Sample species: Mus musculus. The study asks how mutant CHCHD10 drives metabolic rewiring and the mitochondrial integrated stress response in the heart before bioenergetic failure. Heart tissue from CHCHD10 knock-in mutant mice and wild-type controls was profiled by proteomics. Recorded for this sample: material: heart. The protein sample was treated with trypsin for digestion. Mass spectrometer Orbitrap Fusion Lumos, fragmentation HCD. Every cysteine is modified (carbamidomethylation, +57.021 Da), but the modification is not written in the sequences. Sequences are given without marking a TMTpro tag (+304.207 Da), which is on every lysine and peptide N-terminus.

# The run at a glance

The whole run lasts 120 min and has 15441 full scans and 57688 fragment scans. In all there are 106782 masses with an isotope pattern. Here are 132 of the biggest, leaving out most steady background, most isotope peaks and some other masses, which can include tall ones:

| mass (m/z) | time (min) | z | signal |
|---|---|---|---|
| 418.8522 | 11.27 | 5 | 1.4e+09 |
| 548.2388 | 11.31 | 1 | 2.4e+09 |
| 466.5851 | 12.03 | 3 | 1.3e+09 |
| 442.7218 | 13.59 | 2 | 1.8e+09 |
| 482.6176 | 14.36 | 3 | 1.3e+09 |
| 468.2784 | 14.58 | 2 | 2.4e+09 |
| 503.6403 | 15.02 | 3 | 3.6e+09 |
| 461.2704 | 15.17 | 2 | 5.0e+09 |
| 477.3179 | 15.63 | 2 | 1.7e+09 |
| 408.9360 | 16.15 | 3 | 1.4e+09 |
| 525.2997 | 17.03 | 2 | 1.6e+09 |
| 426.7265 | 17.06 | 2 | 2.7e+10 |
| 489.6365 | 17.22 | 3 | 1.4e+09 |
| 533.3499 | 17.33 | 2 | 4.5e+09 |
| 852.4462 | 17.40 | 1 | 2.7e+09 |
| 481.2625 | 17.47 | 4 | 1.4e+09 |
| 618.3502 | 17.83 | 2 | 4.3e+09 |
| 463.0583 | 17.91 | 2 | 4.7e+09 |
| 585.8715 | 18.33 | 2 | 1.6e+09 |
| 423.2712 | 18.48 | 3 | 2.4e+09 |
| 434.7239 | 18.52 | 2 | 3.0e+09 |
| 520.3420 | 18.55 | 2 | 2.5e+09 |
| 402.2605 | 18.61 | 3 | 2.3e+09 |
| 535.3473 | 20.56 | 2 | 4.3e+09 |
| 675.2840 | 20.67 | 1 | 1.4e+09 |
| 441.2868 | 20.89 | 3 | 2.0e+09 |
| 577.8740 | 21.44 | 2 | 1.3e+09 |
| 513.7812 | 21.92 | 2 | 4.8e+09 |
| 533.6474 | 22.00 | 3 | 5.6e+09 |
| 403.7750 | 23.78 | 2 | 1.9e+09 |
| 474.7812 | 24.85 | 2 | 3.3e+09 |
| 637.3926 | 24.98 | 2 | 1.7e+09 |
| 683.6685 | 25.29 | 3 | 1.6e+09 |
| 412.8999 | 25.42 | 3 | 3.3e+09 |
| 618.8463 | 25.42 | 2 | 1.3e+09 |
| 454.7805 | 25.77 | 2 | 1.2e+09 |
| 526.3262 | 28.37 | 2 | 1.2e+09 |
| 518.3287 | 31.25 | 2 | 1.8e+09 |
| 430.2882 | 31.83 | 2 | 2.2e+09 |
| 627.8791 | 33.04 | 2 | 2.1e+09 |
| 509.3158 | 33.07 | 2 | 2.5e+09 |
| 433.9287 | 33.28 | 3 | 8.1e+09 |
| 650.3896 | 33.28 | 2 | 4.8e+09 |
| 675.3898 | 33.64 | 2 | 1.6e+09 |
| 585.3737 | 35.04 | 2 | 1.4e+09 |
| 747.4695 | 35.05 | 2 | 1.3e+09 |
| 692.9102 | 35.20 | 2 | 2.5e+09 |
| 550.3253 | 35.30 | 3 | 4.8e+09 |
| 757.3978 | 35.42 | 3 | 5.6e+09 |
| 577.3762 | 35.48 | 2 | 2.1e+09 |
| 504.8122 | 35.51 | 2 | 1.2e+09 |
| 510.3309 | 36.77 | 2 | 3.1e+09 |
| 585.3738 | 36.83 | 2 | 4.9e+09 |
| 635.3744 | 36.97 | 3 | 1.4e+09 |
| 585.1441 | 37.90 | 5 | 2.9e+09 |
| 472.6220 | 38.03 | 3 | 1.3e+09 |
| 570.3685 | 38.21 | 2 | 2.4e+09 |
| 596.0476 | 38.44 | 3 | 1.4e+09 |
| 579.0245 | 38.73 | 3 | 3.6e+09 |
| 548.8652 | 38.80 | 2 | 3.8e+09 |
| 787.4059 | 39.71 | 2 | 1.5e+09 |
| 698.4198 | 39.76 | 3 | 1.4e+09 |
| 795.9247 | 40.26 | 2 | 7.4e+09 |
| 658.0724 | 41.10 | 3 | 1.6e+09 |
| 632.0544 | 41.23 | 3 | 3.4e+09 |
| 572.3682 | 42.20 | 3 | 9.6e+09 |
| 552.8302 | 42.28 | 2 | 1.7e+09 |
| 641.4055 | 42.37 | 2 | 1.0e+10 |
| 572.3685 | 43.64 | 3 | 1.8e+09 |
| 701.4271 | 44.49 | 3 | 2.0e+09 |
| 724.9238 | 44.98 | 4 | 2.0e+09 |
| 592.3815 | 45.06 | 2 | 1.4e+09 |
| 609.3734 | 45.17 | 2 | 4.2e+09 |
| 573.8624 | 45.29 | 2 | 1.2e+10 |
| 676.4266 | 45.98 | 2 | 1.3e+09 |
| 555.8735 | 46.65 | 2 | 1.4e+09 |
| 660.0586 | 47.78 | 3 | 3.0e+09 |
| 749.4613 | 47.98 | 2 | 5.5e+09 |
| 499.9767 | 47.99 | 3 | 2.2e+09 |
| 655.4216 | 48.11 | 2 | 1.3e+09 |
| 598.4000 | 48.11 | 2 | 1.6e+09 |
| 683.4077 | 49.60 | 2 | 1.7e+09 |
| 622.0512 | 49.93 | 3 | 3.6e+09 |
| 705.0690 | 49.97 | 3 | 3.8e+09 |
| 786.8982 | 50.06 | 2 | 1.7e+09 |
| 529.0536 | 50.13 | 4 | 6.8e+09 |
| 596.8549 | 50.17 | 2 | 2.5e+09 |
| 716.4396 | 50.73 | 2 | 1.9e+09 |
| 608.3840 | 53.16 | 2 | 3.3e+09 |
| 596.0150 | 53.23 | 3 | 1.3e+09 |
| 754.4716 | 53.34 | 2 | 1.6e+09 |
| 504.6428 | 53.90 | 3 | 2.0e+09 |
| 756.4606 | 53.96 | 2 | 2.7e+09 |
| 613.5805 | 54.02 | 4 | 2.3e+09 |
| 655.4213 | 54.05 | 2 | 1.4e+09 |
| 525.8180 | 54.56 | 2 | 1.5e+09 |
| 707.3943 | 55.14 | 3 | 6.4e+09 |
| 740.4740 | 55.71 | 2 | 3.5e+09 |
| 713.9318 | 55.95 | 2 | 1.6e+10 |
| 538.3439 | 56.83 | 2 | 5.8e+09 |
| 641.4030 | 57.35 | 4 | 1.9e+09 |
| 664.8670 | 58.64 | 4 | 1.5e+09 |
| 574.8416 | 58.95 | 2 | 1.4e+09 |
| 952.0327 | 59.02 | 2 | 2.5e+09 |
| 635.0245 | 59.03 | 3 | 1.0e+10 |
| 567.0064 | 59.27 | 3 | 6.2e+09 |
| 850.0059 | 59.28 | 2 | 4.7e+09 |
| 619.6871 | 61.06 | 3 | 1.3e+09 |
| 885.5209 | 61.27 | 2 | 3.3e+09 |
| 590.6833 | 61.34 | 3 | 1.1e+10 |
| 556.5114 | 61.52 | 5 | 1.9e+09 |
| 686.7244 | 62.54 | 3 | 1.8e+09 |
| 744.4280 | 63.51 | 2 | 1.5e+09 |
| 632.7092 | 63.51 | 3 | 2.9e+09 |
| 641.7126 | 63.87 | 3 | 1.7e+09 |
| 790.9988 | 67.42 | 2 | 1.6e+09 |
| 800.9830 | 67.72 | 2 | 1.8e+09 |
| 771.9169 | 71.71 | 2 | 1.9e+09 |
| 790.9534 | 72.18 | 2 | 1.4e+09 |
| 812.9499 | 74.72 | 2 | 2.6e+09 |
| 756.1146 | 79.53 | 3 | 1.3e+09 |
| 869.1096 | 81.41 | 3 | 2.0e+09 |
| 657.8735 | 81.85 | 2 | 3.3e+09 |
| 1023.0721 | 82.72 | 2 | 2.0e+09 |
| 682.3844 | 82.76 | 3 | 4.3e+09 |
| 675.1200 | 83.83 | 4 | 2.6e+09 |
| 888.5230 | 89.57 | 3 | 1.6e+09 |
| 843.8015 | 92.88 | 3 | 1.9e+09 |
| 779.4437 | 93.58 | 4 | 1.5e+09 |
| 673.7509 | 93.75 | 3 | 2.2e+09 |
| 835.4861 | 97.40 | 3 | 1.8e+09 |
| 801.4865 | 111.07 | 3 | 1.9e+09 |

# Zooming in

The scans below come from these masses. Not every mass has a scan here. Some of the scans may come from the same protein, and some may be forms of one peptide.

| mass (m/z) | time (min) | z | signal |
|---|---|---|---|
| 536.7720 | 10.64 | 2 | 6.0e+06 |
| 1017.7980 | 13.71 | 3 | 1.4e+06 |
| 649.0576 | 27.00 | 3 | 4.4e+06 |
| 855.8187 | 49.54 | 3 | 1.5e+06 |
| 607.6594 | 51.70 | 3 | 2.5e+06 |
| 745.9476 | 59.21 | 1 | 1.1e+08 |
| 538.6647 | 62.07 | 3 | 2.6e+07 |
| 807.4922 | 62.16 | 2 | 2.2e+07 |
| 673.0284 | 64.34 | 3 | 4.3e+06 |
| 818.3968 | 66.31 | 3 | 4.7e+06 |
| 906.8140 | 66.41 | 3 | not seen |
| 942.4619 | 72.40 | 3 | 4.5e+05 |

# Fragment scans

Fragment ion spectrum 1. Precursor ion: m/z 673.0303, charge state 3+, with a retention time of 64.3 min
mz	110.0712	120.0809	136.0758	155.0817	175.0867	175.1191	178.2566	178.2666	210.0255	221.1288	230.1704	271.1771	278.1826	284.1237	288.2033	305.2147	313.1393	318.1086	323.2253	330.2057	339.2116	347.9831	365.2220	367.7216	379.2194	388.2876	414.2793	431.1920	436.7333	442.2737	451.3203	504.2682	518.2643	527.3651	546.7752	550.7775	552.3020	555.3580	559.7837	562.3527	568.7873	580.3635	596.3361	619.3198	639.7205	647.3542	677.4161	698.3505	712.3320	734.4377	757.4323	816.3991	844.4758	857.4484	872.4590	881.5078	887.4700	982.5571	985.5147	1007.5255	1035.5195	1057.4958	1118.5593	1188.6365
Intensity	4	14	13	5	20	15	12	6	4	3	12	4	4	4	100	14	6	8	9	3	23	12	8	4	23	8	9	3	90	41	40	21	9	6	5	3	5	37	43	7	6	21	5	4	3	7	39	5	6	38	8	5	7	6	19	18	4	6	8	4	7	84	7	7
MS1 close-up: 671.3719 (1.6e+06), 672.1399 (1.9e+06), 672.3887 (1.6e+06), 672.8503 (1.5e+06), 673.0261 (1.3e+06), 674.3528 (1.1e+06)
Fragment assignments:
m/z 451.32: y1+ +K
m/z 580.36: y2+ +E
m/z 677.42: y3+ +P
m/z 339.21: y3++
m/z 734.44: y4+ +G
m/z 367.72: y4++
m/z 881.51: y5+ +F
m/z 982.56: y6+ +T
m/z 442.27: b1+ +H
m/z 555.36: b2+ +L
m/z 278.18: b2++
m/z 757.43: b3+ +W[Oxidation]
m/z 379.22: b3++
m/z 872.46: b4+ +D
m/z 436.73: b4++
m/z 1035.52: b5+ +Y
m/z 518.26: b5++
m/z 568.79: b6++ +T
m/z 562.35: y2-H2O+
m/z 330.21: y3-H2O++
m/z 1118.56: b6-H2O+
m/z 559.78: b6-H2O++
m/z 414.28: a1+
m/z 527.37: a2+
m/z 1007.53: a5+
m/z 155.08: GP internal
m/z 284.12: GPE internal
m/z 318.11: W[Oxidation]D internal
m/z 431.19: LW[Oxidation]D internal
m/z 110.07: H immonium
m/z 120.08: F immonium
m/z 136.08: Y immonium
m/z 305.21: intact tag
Leading candidate: HLW[Oxidation]DYTFGPEK - 90%

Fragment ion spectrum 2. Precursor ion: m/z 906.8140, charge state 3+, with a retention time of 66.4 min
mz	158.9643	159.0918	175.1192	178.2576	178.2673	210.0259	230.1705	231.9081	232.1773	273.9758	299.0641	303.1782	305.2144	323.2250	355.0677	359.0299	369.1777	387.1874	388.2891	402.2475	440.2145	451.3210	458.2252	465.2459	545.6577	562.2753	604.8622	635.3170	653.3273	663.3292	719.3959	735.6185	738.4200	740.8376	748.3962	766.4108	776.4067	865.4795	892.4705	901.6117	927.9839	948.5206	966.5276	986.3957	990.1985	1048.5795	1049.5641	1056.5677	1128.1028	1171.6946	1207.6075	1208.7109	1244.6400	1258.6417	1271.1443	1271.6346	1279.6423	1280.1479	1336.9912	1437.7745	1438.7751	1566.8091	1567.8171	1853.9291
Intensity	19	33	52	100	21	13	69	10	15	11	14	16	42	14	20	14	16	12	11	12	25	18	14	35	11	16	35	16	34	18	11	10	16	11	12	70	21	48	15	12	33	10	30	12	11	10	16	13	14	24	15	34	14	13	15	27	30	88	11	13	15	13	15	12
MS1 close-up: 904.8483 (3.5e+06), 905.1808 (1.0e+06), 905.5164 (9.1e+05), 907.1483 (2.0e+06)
Fragment assignments:
m/z 175.12: y1+ +R
m/z 303.18: y2+ +Q
m/z 402.25: y3+ +V
m/z 562.28: y4+ +C
m/z 663.33: y5+ +T
m/z 776.41: y6+ +L
m/z 1208.71: y7+ +K
m/z 604.86: y7++
m/z 1437.77: y9+ +ND
m/z 719.40: y9++
m/z 1566.81: y10+ +E
m/z 465.25: b1+ +C
m/z 653.33: b3+ +TS
m/z 766.41: b4+ +L
m/z 865.48: b5+ +V
m/z 966.53: b6+ +T
m/z 635.32: b3-H2O+
m/z 748.40: b4-H2O+
m/z 948.52: b6-H2O+
m/z 738.42: a4+
m/z 159.09: W immonium
m/z 305.21: intact tag
m/z 1438.78: y9+ isotope
m/z 1567.82: y10+ isotope
Leading candidate: CTSLVTWENDKLTCVQR - 99%

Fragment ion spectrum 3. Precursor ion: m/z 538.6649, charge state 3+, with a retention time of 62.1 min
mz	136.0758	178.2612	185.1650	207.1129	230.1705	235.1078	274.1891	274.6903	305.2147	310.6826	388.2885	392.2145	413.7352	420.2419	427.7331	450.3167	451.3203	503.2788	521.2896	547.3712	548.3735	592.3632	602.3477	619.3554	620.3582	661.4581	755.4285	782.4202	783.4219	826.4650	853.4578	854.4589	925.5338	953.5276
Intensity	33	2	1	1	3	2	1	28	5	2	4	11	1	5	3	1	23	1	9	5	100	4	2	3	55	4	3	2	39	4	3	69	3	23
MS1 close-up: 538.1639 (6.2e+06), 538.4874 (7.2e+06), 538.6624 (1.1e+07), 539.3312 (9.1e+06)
Fragment assignments:
m/z 451.32: y1+ +K
m/z 548.37: y2+ +P
m/z 274.69: y2++
m/z 661.46: y3+ +I
m/z 420.24: b1+ +D
m/z 521.29: b2+ +T
m/z 620.36: b3+ +V
m/z 783.42: b4+ +Y
m/z 854.46: b5+ +A
m/z 953.53: b6+ +V
m/z 503.28: b2-H2O+
m/z 602.35: b3-H2O+
m/z 592.36: a3+
m/z 755.43: a4+
m/z 826.47: a5+
m/z 925.53: a6+
m/z 207.11: YA-CO internal
m/z 235.11: YA internal
m/z 136.08: Y immonium
m/z 305.21: intact tag
Leading candidate: DTVYAVIPK - 99%

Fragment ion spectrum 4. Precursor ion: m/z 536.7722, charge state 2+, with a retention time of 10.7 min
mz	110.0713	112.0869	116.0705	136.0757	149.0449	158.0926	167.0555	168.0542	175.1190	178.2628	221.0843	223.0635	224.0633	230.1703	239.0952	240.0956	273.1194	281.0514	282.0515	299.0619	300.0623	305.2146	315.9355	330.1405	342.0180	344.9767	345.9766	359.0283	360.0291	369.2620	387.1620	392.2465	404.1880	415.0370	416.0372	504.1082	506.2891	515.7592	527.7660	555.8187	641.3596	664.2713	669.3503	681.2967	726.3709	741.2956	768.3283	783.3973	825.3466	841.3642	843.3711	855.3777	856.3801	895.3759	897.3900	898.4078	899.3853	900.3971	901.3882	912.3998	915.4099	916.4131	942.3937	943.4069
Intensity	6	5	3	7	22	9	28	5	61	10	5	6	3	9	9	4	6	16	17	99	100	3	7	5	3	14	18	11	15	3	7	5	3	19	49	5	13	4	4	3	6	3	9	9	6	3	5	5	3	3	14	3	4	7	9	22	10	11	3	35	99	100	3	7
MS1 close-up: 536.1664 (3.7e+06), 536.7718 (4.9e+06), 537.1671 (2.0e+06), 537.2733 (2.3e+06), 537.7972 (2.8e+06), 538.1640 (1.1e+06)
Fragment assignments:
m/z 175.12: y1+ +R
m/z 404.19: y4+ +GGD
m/z 681.30: y7+ +GGY
m/z 392.25: b1+ +S
m/z 506.29: b3+ +GG
m/z 669.35: b4+ +Y
m/z 726.37: b5+ +G
m/z 783.40: b6+ +G
m/z 898.41: b7+ +D
m/z 158.09: y1-NH3+
m/z 273.12: y2-NH3+
m/z 330.14: y3-NH3+
m/z 387.16: y4-NH3+
m/z 664.27: y7-NH3+
m/z 641.36: a4+
m/z 527.77: parent-H2O++
m/z 112.09: R-NH3 immonium
m/z 136.08: Y immonium
m/z 305.21: intact tag
Leading candidate: SGGYGGDR - 99%

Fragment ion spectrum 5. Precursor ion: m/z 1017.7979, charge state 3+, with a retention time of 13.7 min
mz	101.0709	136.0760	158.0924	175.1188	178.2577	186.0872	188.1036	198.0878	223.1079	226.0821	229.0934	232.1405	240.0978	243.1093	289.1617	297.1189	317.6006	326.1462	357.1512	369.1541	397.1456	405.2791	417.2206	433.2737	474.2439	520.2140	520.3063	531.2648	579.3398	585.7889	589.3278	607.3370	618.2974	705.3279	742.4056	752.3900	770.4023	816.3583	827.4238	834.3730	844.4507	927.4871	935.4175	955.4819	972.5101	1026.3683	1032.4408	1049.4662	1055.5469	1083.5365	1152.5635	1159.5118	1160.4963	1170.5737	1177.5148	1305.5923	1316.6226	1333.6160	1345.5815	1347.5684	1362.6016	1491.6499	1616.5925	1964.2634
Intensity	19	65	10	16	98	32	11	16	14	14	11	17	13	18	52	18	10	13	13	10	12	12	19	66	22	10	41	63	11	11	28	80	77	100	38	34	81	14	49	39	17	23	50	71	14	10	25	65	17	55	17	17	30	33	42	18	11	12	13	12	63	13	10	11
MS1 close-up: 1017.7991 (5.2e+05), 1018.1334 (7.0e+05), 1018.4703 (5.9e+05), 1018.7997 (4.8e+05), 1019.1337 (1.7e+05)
Fragment assignments:
m/z 175.12: y1+ +R
m/z 232.14: y2+ +G
m/z 289.16: y3+ +G
m/z 417.22: y4+ +Q
m/z 474.24: y5+ +G
m/z 531.26: y6+ +G
m/z 618.30: y7+ +S
m/z 705.33: y8+ +S
m/z 834.37: y9+ +E
m/z 935.42: y10+ +T
m/z 1049.47: y11+ +N
m/z 1177.51: y12+ +Q
m/z 1305.59: y13+ +Q
m/z 1362.60: y14+ +G
m/z 433.27: b1+ +Q
m/z 520.31: b2+ +S
m/z 607.34: b3+ +S
m/z 770.40: b4+ +Y
m/z 827.42: b5+ +G
m/z 955.48: b6+ +Q
m/z 1083.54: b7+ +Q
m/z 1170.57: b8+ +S
m/z 158.09: y1-NH3+
m/z 816.36: y9-H2O+
m/z 1032.44: y11-NH3+
m/z 1159.51: y12-H2O+
m/z 1160.50: y12-NH3+
m/z 1345.58: y14-NH3+
m/z 589.33: b3-H2O+
m/z 752.39: b4-H2O+
m/z 1152.56: b8-H2O+
m/z 1316.62: b9-NH3+
m/z 405.28: a1+
m/z 579.34: a3+
m/z 742.41: a4+
m/z 927.49: a6+
m/z 1055.55: a7+
m/z 186.09: GQ internal
m/z 229.09: NN internal
m/z 243.11: NQ internal
m/z 357.15: NNQ internal
m/z 520.21: YNNQ internal
m/z 101.07: Q immonium
m/z 136.08: Y immonium
Leading candidate: QSSYGQQSYNNQGQQNTESSGGQGGR - 99%

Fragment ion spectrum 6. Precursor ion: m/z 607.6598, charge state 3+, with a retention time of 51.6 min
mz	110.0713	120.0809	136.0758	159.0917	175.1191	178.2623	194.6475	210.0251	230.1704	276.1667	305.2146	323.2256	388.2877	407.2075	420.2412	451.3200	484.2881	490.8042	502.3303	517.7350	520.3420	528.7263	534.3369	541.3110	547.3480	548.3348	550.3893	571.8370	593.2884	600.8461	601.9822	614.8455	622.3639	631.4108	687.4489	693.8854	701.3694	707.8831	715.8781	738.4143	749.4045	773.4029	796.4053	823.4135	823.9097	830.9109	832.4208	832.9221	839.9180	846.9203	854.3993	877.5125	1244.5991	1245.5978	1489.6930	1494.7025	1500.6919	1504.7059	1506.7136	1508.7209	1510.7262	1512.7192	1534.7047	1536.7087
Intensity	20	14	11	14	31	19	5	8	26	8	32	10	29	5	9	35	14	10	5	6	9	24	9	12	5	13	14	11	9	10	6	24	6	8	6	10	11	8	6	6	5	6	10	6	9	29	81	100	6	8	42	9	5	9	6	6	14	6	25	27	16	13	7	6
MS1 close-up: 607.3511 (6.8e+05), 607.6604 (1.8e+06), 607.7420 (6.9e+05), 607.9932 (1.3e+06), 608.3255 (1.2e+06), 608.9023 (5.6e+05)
Fragment assignments:
m/z 175.12: y1+ +R
m/z 276.17: y2+ +T
m/z 407.21: y3+ +M
m/z 593.29: y4+ +W
m/z 854.40: y6+ +NF
m/z 701.37: y8++ +KD
m/z 420.24: b1+ +D
m/z 484.29: b3++ +KD
m/z 541.31: b4++ +N
m/z 614.85: b5++ +F
m/z 707.88: b6++ +W
m/z 773.40: b7++ +M
m/z 601.98: parent-NH3+++
m/z 120.08: F immonium
m/z 159.09: W immonium
m/z 305.21: intact tag
Leading candidate: DKDNFWMTR - 99%

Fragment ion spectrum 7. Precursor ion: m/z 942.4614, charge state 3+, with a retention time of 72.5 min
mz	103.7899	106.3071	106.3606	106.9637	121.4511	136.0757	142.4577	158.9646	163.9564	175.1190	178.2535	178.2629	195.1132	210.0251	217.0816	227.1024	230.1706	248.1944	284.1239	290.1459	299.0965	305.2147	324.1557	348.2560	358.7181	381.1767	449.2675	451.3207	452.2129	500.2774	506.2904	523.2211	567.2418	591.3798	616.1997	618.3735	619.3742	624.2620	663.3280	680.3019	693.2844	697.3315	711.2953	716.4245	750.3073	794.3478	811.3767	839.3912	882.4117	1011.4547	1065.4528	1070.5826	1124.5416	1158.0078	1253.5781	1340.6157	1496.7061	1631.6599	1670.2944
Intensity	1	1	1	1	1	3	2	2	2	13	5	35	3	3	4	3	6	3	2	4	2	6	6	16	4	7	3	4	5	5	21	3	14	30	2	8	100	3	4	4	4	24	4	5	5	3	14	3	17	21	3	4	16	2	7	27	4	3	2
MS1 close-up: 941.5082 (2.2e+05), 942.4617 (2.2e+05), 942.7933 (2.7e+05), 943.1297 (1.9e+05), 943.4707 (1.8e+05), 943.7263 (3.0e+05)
Fragment assignments:
m/z 175.12: y1+ +R
m/z 290.15: y2+ +D
m/z 697.33: y5+ +PFY
m/z 811.38: y6+ +N
m/z 882.41: y7+ +A
m/z 1011.45: y8+ +E
m/z 1124.54: y9+ +L
m/z 1253.58: y10+ +E
m/z 1340.62: y11+ +S
m/z 1496.71: y13+ +GV
m/z 449.27: b2+ +GS
m/z 506.29: b3+ +G
m/z 619.37: b4+ +L
m/z 716.42: b5+ +P
m/z 1070.58: b9+
m/z 680.30: y5-NH3+
m/z 794.35: y6-NH3+
m/z 591.38: a4+
m/z 195.11: PP internal
m/z 217.08: SE internal
m/z 227.10: PE internal
m/z 284.12: PEG internal
m/z 324.16: PPE internal
m/z 381.18: PPEG internal
m/z 452.21: PPEGA internal
m/z 523.22: PFYD internal
m/z 567.24: PPEGAD internal
m/z 136.08: Y immonium
m/z 305.21: intact tag
Leading candidate: GSGLPPEGADGSGVSELEANPFYDR - 99%

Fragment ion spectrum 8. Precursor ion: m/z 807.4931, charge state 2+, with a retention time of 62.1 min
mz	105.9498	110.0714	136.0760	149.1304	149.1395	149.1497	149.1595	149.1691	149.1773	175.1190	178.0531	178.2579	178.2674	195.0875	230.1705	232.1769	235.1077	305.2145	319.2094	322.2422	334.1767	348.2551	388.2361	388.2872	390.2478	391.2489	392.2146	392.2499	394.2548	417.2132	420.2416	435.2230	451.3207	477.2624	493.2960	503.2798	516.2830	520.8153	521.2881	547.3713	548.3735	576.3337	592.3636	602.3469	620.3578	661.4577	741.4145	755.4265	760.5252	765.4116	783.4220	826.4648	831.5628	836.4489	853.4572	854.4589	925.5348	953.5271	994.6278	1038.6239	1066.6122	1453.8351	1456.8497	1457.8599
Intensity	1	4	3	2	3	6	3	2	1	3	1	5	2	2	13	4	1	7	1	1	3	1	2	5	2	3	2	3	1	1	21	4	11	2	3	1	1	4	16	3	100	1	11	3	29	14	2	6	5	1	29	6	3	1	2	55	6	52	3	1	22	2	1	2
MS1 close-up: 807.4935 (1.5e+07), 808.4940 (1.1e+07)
The same neutral mass as scan 3, at another charge and at about the same time. Recurring here: that scan's b2+, b3+, b4+, b5+, b6+, y1+, y2+ and y3+.
Fragment assignments:
m/z 451.32: y1+ +K
m/z 548.37: y2+ +P
m/z 661.46: y3+ +I
m/z 760.53: y4+ +V
m/z 831.56: y5+ +A
m/z 994.63: y6+ +Y
m/z 420.24: b1+ +D
m/z 521.29: b2+ +T
m/z 620.36: b3+ +V
m/z 783.42: b4+ +Y
m/z 854.46: b5+ +A
m/z 953.53: b6+ +V
m/z 1066.61: b7+ +I
m/z 503.28: b2-H2O+
m/z 602.35: b3-H2O+
m/z 765.41: b4-H2O+
m/z 836.45: b5-H2O+
m/z 392.25: a1+
m/z 493.30: a2+
m/z 592.36: a3+
m/z 755.43: a4+
m/z 826.46: a5+
m/z 925.53: a6+
m/z 1038.62: a7+
m/z 235.11: YA internal
m/z 334.18: VYA internal
m/z 435.22: TVYA internal
m/z 136.08: Y immonium
m/z 305.21: intact tag
Leading candidate: DTVYAVIPK - 99%

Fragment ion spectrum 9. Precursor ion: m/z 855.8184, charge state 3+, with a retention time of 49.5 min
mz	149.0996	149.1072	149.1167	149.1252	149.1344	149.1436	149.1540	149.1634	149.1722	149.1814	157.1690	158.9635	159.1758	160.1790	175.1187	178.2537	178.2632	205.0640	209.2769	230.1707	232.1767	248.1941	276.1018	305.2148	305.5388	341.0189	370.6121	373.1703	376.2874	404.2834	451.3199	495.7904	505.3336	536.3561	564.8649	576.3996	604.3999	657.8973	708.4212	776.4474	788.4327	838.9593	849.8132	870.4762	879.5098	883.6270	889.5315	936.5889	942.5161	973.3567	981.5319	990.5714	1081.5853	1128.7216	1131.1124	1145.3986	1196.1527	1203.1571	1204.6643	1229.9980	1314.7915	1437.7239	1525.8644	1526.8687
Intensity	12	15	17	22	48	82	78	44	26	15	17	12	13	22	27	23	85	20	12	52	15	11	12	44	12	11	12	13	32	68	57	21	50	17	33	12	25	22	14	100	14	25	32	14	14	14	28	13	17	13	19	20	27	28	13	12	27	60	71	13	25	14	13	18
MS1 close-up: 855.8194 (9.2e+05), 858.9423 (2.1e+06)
Fragment assignments:
m/z 451.32: y1+ +K
m/z 883.63: y2+ +K
m/z 536.36: y4++ +TS
m/z 1128.72: y5+ +G
m/z 564.86: y5++
m/z 1314.79: y7+ +GE
m/z 657.90: y7++
m/z 708.42: y8++ +T
m/z 788.43: y9++ +C
m/z 838.96: y10++ +T
m/z 981.53: y13++ +GDI
m/z 1081.59: y15++ +TV
m/z 404.28: b1+ +V
m/z 505.33: b2+ +T
m/z 604.40: b3+ +V
m/z 776.45: b5+ +GD
m/z 889.53: b6+ +I
m/z 990.57: b7+ +T
m/z 1437.72: b11+
m/z 376.29: a1+
m/z 576.40: a3+
m/z 849.81: parent-H2O+++
m/z 373.17: TVGD internal
m/z 305.21: intact tag
Leading candidate: VTVGDITCTGEGTSKK - 99%

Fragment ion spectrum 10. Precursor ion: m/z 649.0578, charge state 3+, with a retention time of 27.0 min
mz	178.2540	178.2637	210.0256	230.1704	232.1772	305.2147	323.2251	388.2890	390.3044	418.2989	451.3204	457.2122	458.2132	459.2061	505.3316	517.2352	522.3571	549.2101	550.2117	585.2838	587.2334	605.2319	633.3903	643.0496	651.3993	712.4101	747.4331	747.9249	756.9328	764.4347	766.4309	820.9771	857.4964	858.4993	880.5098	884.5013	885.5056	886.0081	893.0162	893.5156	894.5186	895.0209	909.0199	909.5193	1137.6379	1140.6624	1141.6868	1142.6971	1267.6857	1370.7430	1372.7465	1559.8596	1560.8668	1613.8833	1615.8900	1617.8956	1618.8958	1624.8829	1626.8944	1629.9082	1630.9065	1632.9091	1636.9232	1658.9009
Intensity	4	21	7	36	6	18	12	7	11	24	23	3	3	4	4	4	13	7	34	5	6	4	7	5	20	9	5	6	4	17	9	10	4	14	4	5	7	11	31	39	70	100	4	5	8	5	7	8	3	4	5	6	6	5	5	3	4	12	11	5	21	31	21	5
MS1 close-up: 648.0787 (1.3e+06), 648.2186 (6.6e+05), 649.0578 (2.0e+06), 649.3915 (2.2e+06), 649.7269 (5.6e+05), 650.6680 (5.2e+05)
Fragment assignments:
m/z 451.32: y1+ +K
m/z 522.36: y2+ +A
m/z 651.40: y3+ +E
m/z 766.43: y4+ +D
m/z 764.43: y8++
m/z 418.30: b1+ +L
m/z 505.33: b2+ +S
m/z 633.39: b3+ +Q
m/z 747.43: b4+ +N
m/z 712.41: b7++ +KDE
m/z 747.92: b8++ +A
m/z 390.30: a1+
m/z 643.05: parent-H2O+++
m/z 305.21: intact tag
Leading candidate: LSQNKDEAK - 99%

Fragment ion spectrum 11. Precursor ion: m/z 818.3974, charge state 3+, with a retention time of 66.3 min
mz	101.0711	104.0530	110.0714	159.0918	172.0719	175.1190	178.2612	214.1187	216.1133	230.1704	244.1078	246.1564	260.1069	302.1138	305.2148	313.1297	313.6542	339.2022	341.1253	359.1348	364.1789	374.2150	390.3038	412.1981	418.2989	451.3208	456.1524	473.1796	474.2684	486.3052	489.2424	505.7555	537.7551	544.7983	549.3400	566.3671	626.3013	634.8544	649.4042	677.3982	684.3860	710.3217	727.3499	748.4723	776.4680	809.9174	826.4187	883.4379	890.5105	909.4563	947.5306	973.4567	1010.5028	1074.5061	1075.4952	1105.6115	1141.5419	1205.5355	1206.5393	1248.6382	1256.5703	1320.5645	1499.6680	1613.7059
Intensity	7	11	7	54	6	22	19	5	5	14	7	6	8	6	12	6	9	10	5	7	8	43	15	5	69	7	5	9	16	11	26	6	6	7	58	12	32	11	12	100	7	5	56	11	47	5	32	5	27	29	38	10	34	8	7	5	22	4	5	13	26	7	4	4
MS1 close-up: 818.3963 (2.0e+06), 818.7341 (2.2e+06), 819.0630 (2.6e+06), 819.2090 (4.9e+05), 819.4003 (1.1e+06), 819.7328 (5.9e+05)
Fragment assignments:
m/z 175.12: y1+ +R
m/z 246.16: y2+ +A
m/z 374.22: y3+ +Q
m/z 489.24: y4+ +D
m/z 626.30: y5+ +H
m/z 313.65: y5++
m/z 727.35: y6+ +T
m/z 364.18: y6++
m/z 826.42: y7+ +V
m/z 973.46: y8+ +M[Oxidation]
m/z 1074.51: y9+ +T
m/z 537.76: y9++
m/z 1205.54: y10+ +M
m/z 1320.56: y11+ +D
m/z 418.30: b1+ +I
m/z 549.34: b2+ +M
m/z 677.40: b3+ +Q
m/z 776.47: b4+ +V
m/z 890.51: b5+ +N
m/z 947.53: b6+ +G
m/z 1248.64: b8+ +WD
m/z 710.32: y6-NH3+
m/z 909.46: y8-CH4SO+
m/z 1010.50: y9-CH4SO+
m/z 505.76: y9-CH4SO++
m/z 1141.54: y10-CH4SO+
m/z 1256.57: y11-CH4SO+
m/z 1499.67: y13-CH4SO+
m/z 1613.71: y14-CH4SO+
m/z 390.30: a1+
m/z 649.40: a3+
m/z 748.47: a4+
m/z 172.07: NG internal
m/z 214.12: VN internal
m/z 216.11: GW-CO internal
m/z 244.11: GW internal
m/z 260.11: MQ internal
m/z 302.11: WD internal
m/z 359.13: GWD internal
m/z 473.18: NGWD internal
m/z 101.07: Q immonium
m/z 104.05: M immonium
m/z 110.07: H immonium
m/z 159.09: W immonium
m/z 305.21: intact tag
m/z 1206.54: y10+ isotope
Leading candidate: IMQVNGWDMTM[Oxidation]VTHDQAR - 99%

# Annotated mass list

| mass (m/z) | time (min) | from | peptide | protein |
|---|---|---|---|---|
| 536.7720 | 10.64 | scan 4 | SGGYGGDR | Taf15 |
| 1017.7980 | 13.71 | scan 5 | QSSYGQQSYNNQGQQNTESSGGQGGR | Taf15 |
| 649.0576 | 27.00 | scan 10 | LSQNKDEAK | Parp1 |
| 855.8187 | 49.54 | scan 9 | VTVGDITCTGEGTSKK | Prkra |
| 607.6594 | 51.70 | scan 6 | DKDNFWMTR | Actr2 |
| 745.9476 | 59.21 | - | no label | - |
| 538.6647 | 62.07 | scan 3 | DTVYAVIPK | Atpaf1 |
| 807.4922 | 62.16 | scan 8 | DTVYAVIPK | Atpaf1 |
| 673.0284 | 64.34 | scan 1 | HLW[Oxidation]DYTFGPEK | Actr2 |
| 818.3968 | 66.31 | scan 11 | IMQVNGWDMTM[Oxidation]VTHDQAR | Tax1bp3 |
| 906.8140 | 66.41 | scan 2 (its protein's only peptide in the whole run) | CTSLVTWENDKLTCVQR | Rbp7 (rests on one peptide) |
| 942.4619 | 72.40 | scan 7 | GSGLPPEGADGSGVSELEANPFYDR | Atpaf1 |

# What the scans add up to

- Scans 1 and 6: 2 peptides of Actin-related protein 2 (Actr2, P61161). These scans cover residues 87-97 and 367-375 of its 394 residues.
- Scans 3, 7 and 8: 2 peptides of ATP synthase mitochondrial F1 complex assembly factor 1 (Atpaf1, Q811I0). These scans cover residues 51-75 and 169-177 of its 324 residues.
- Scans 4 and 5: 2 peptides of TAF15 RNA polymerase II, TATA box binding protein (TBP)-associated factor (Taf15, Q8BQ46). These scans cover residues 75-100 and 512-519 of its 557 residues.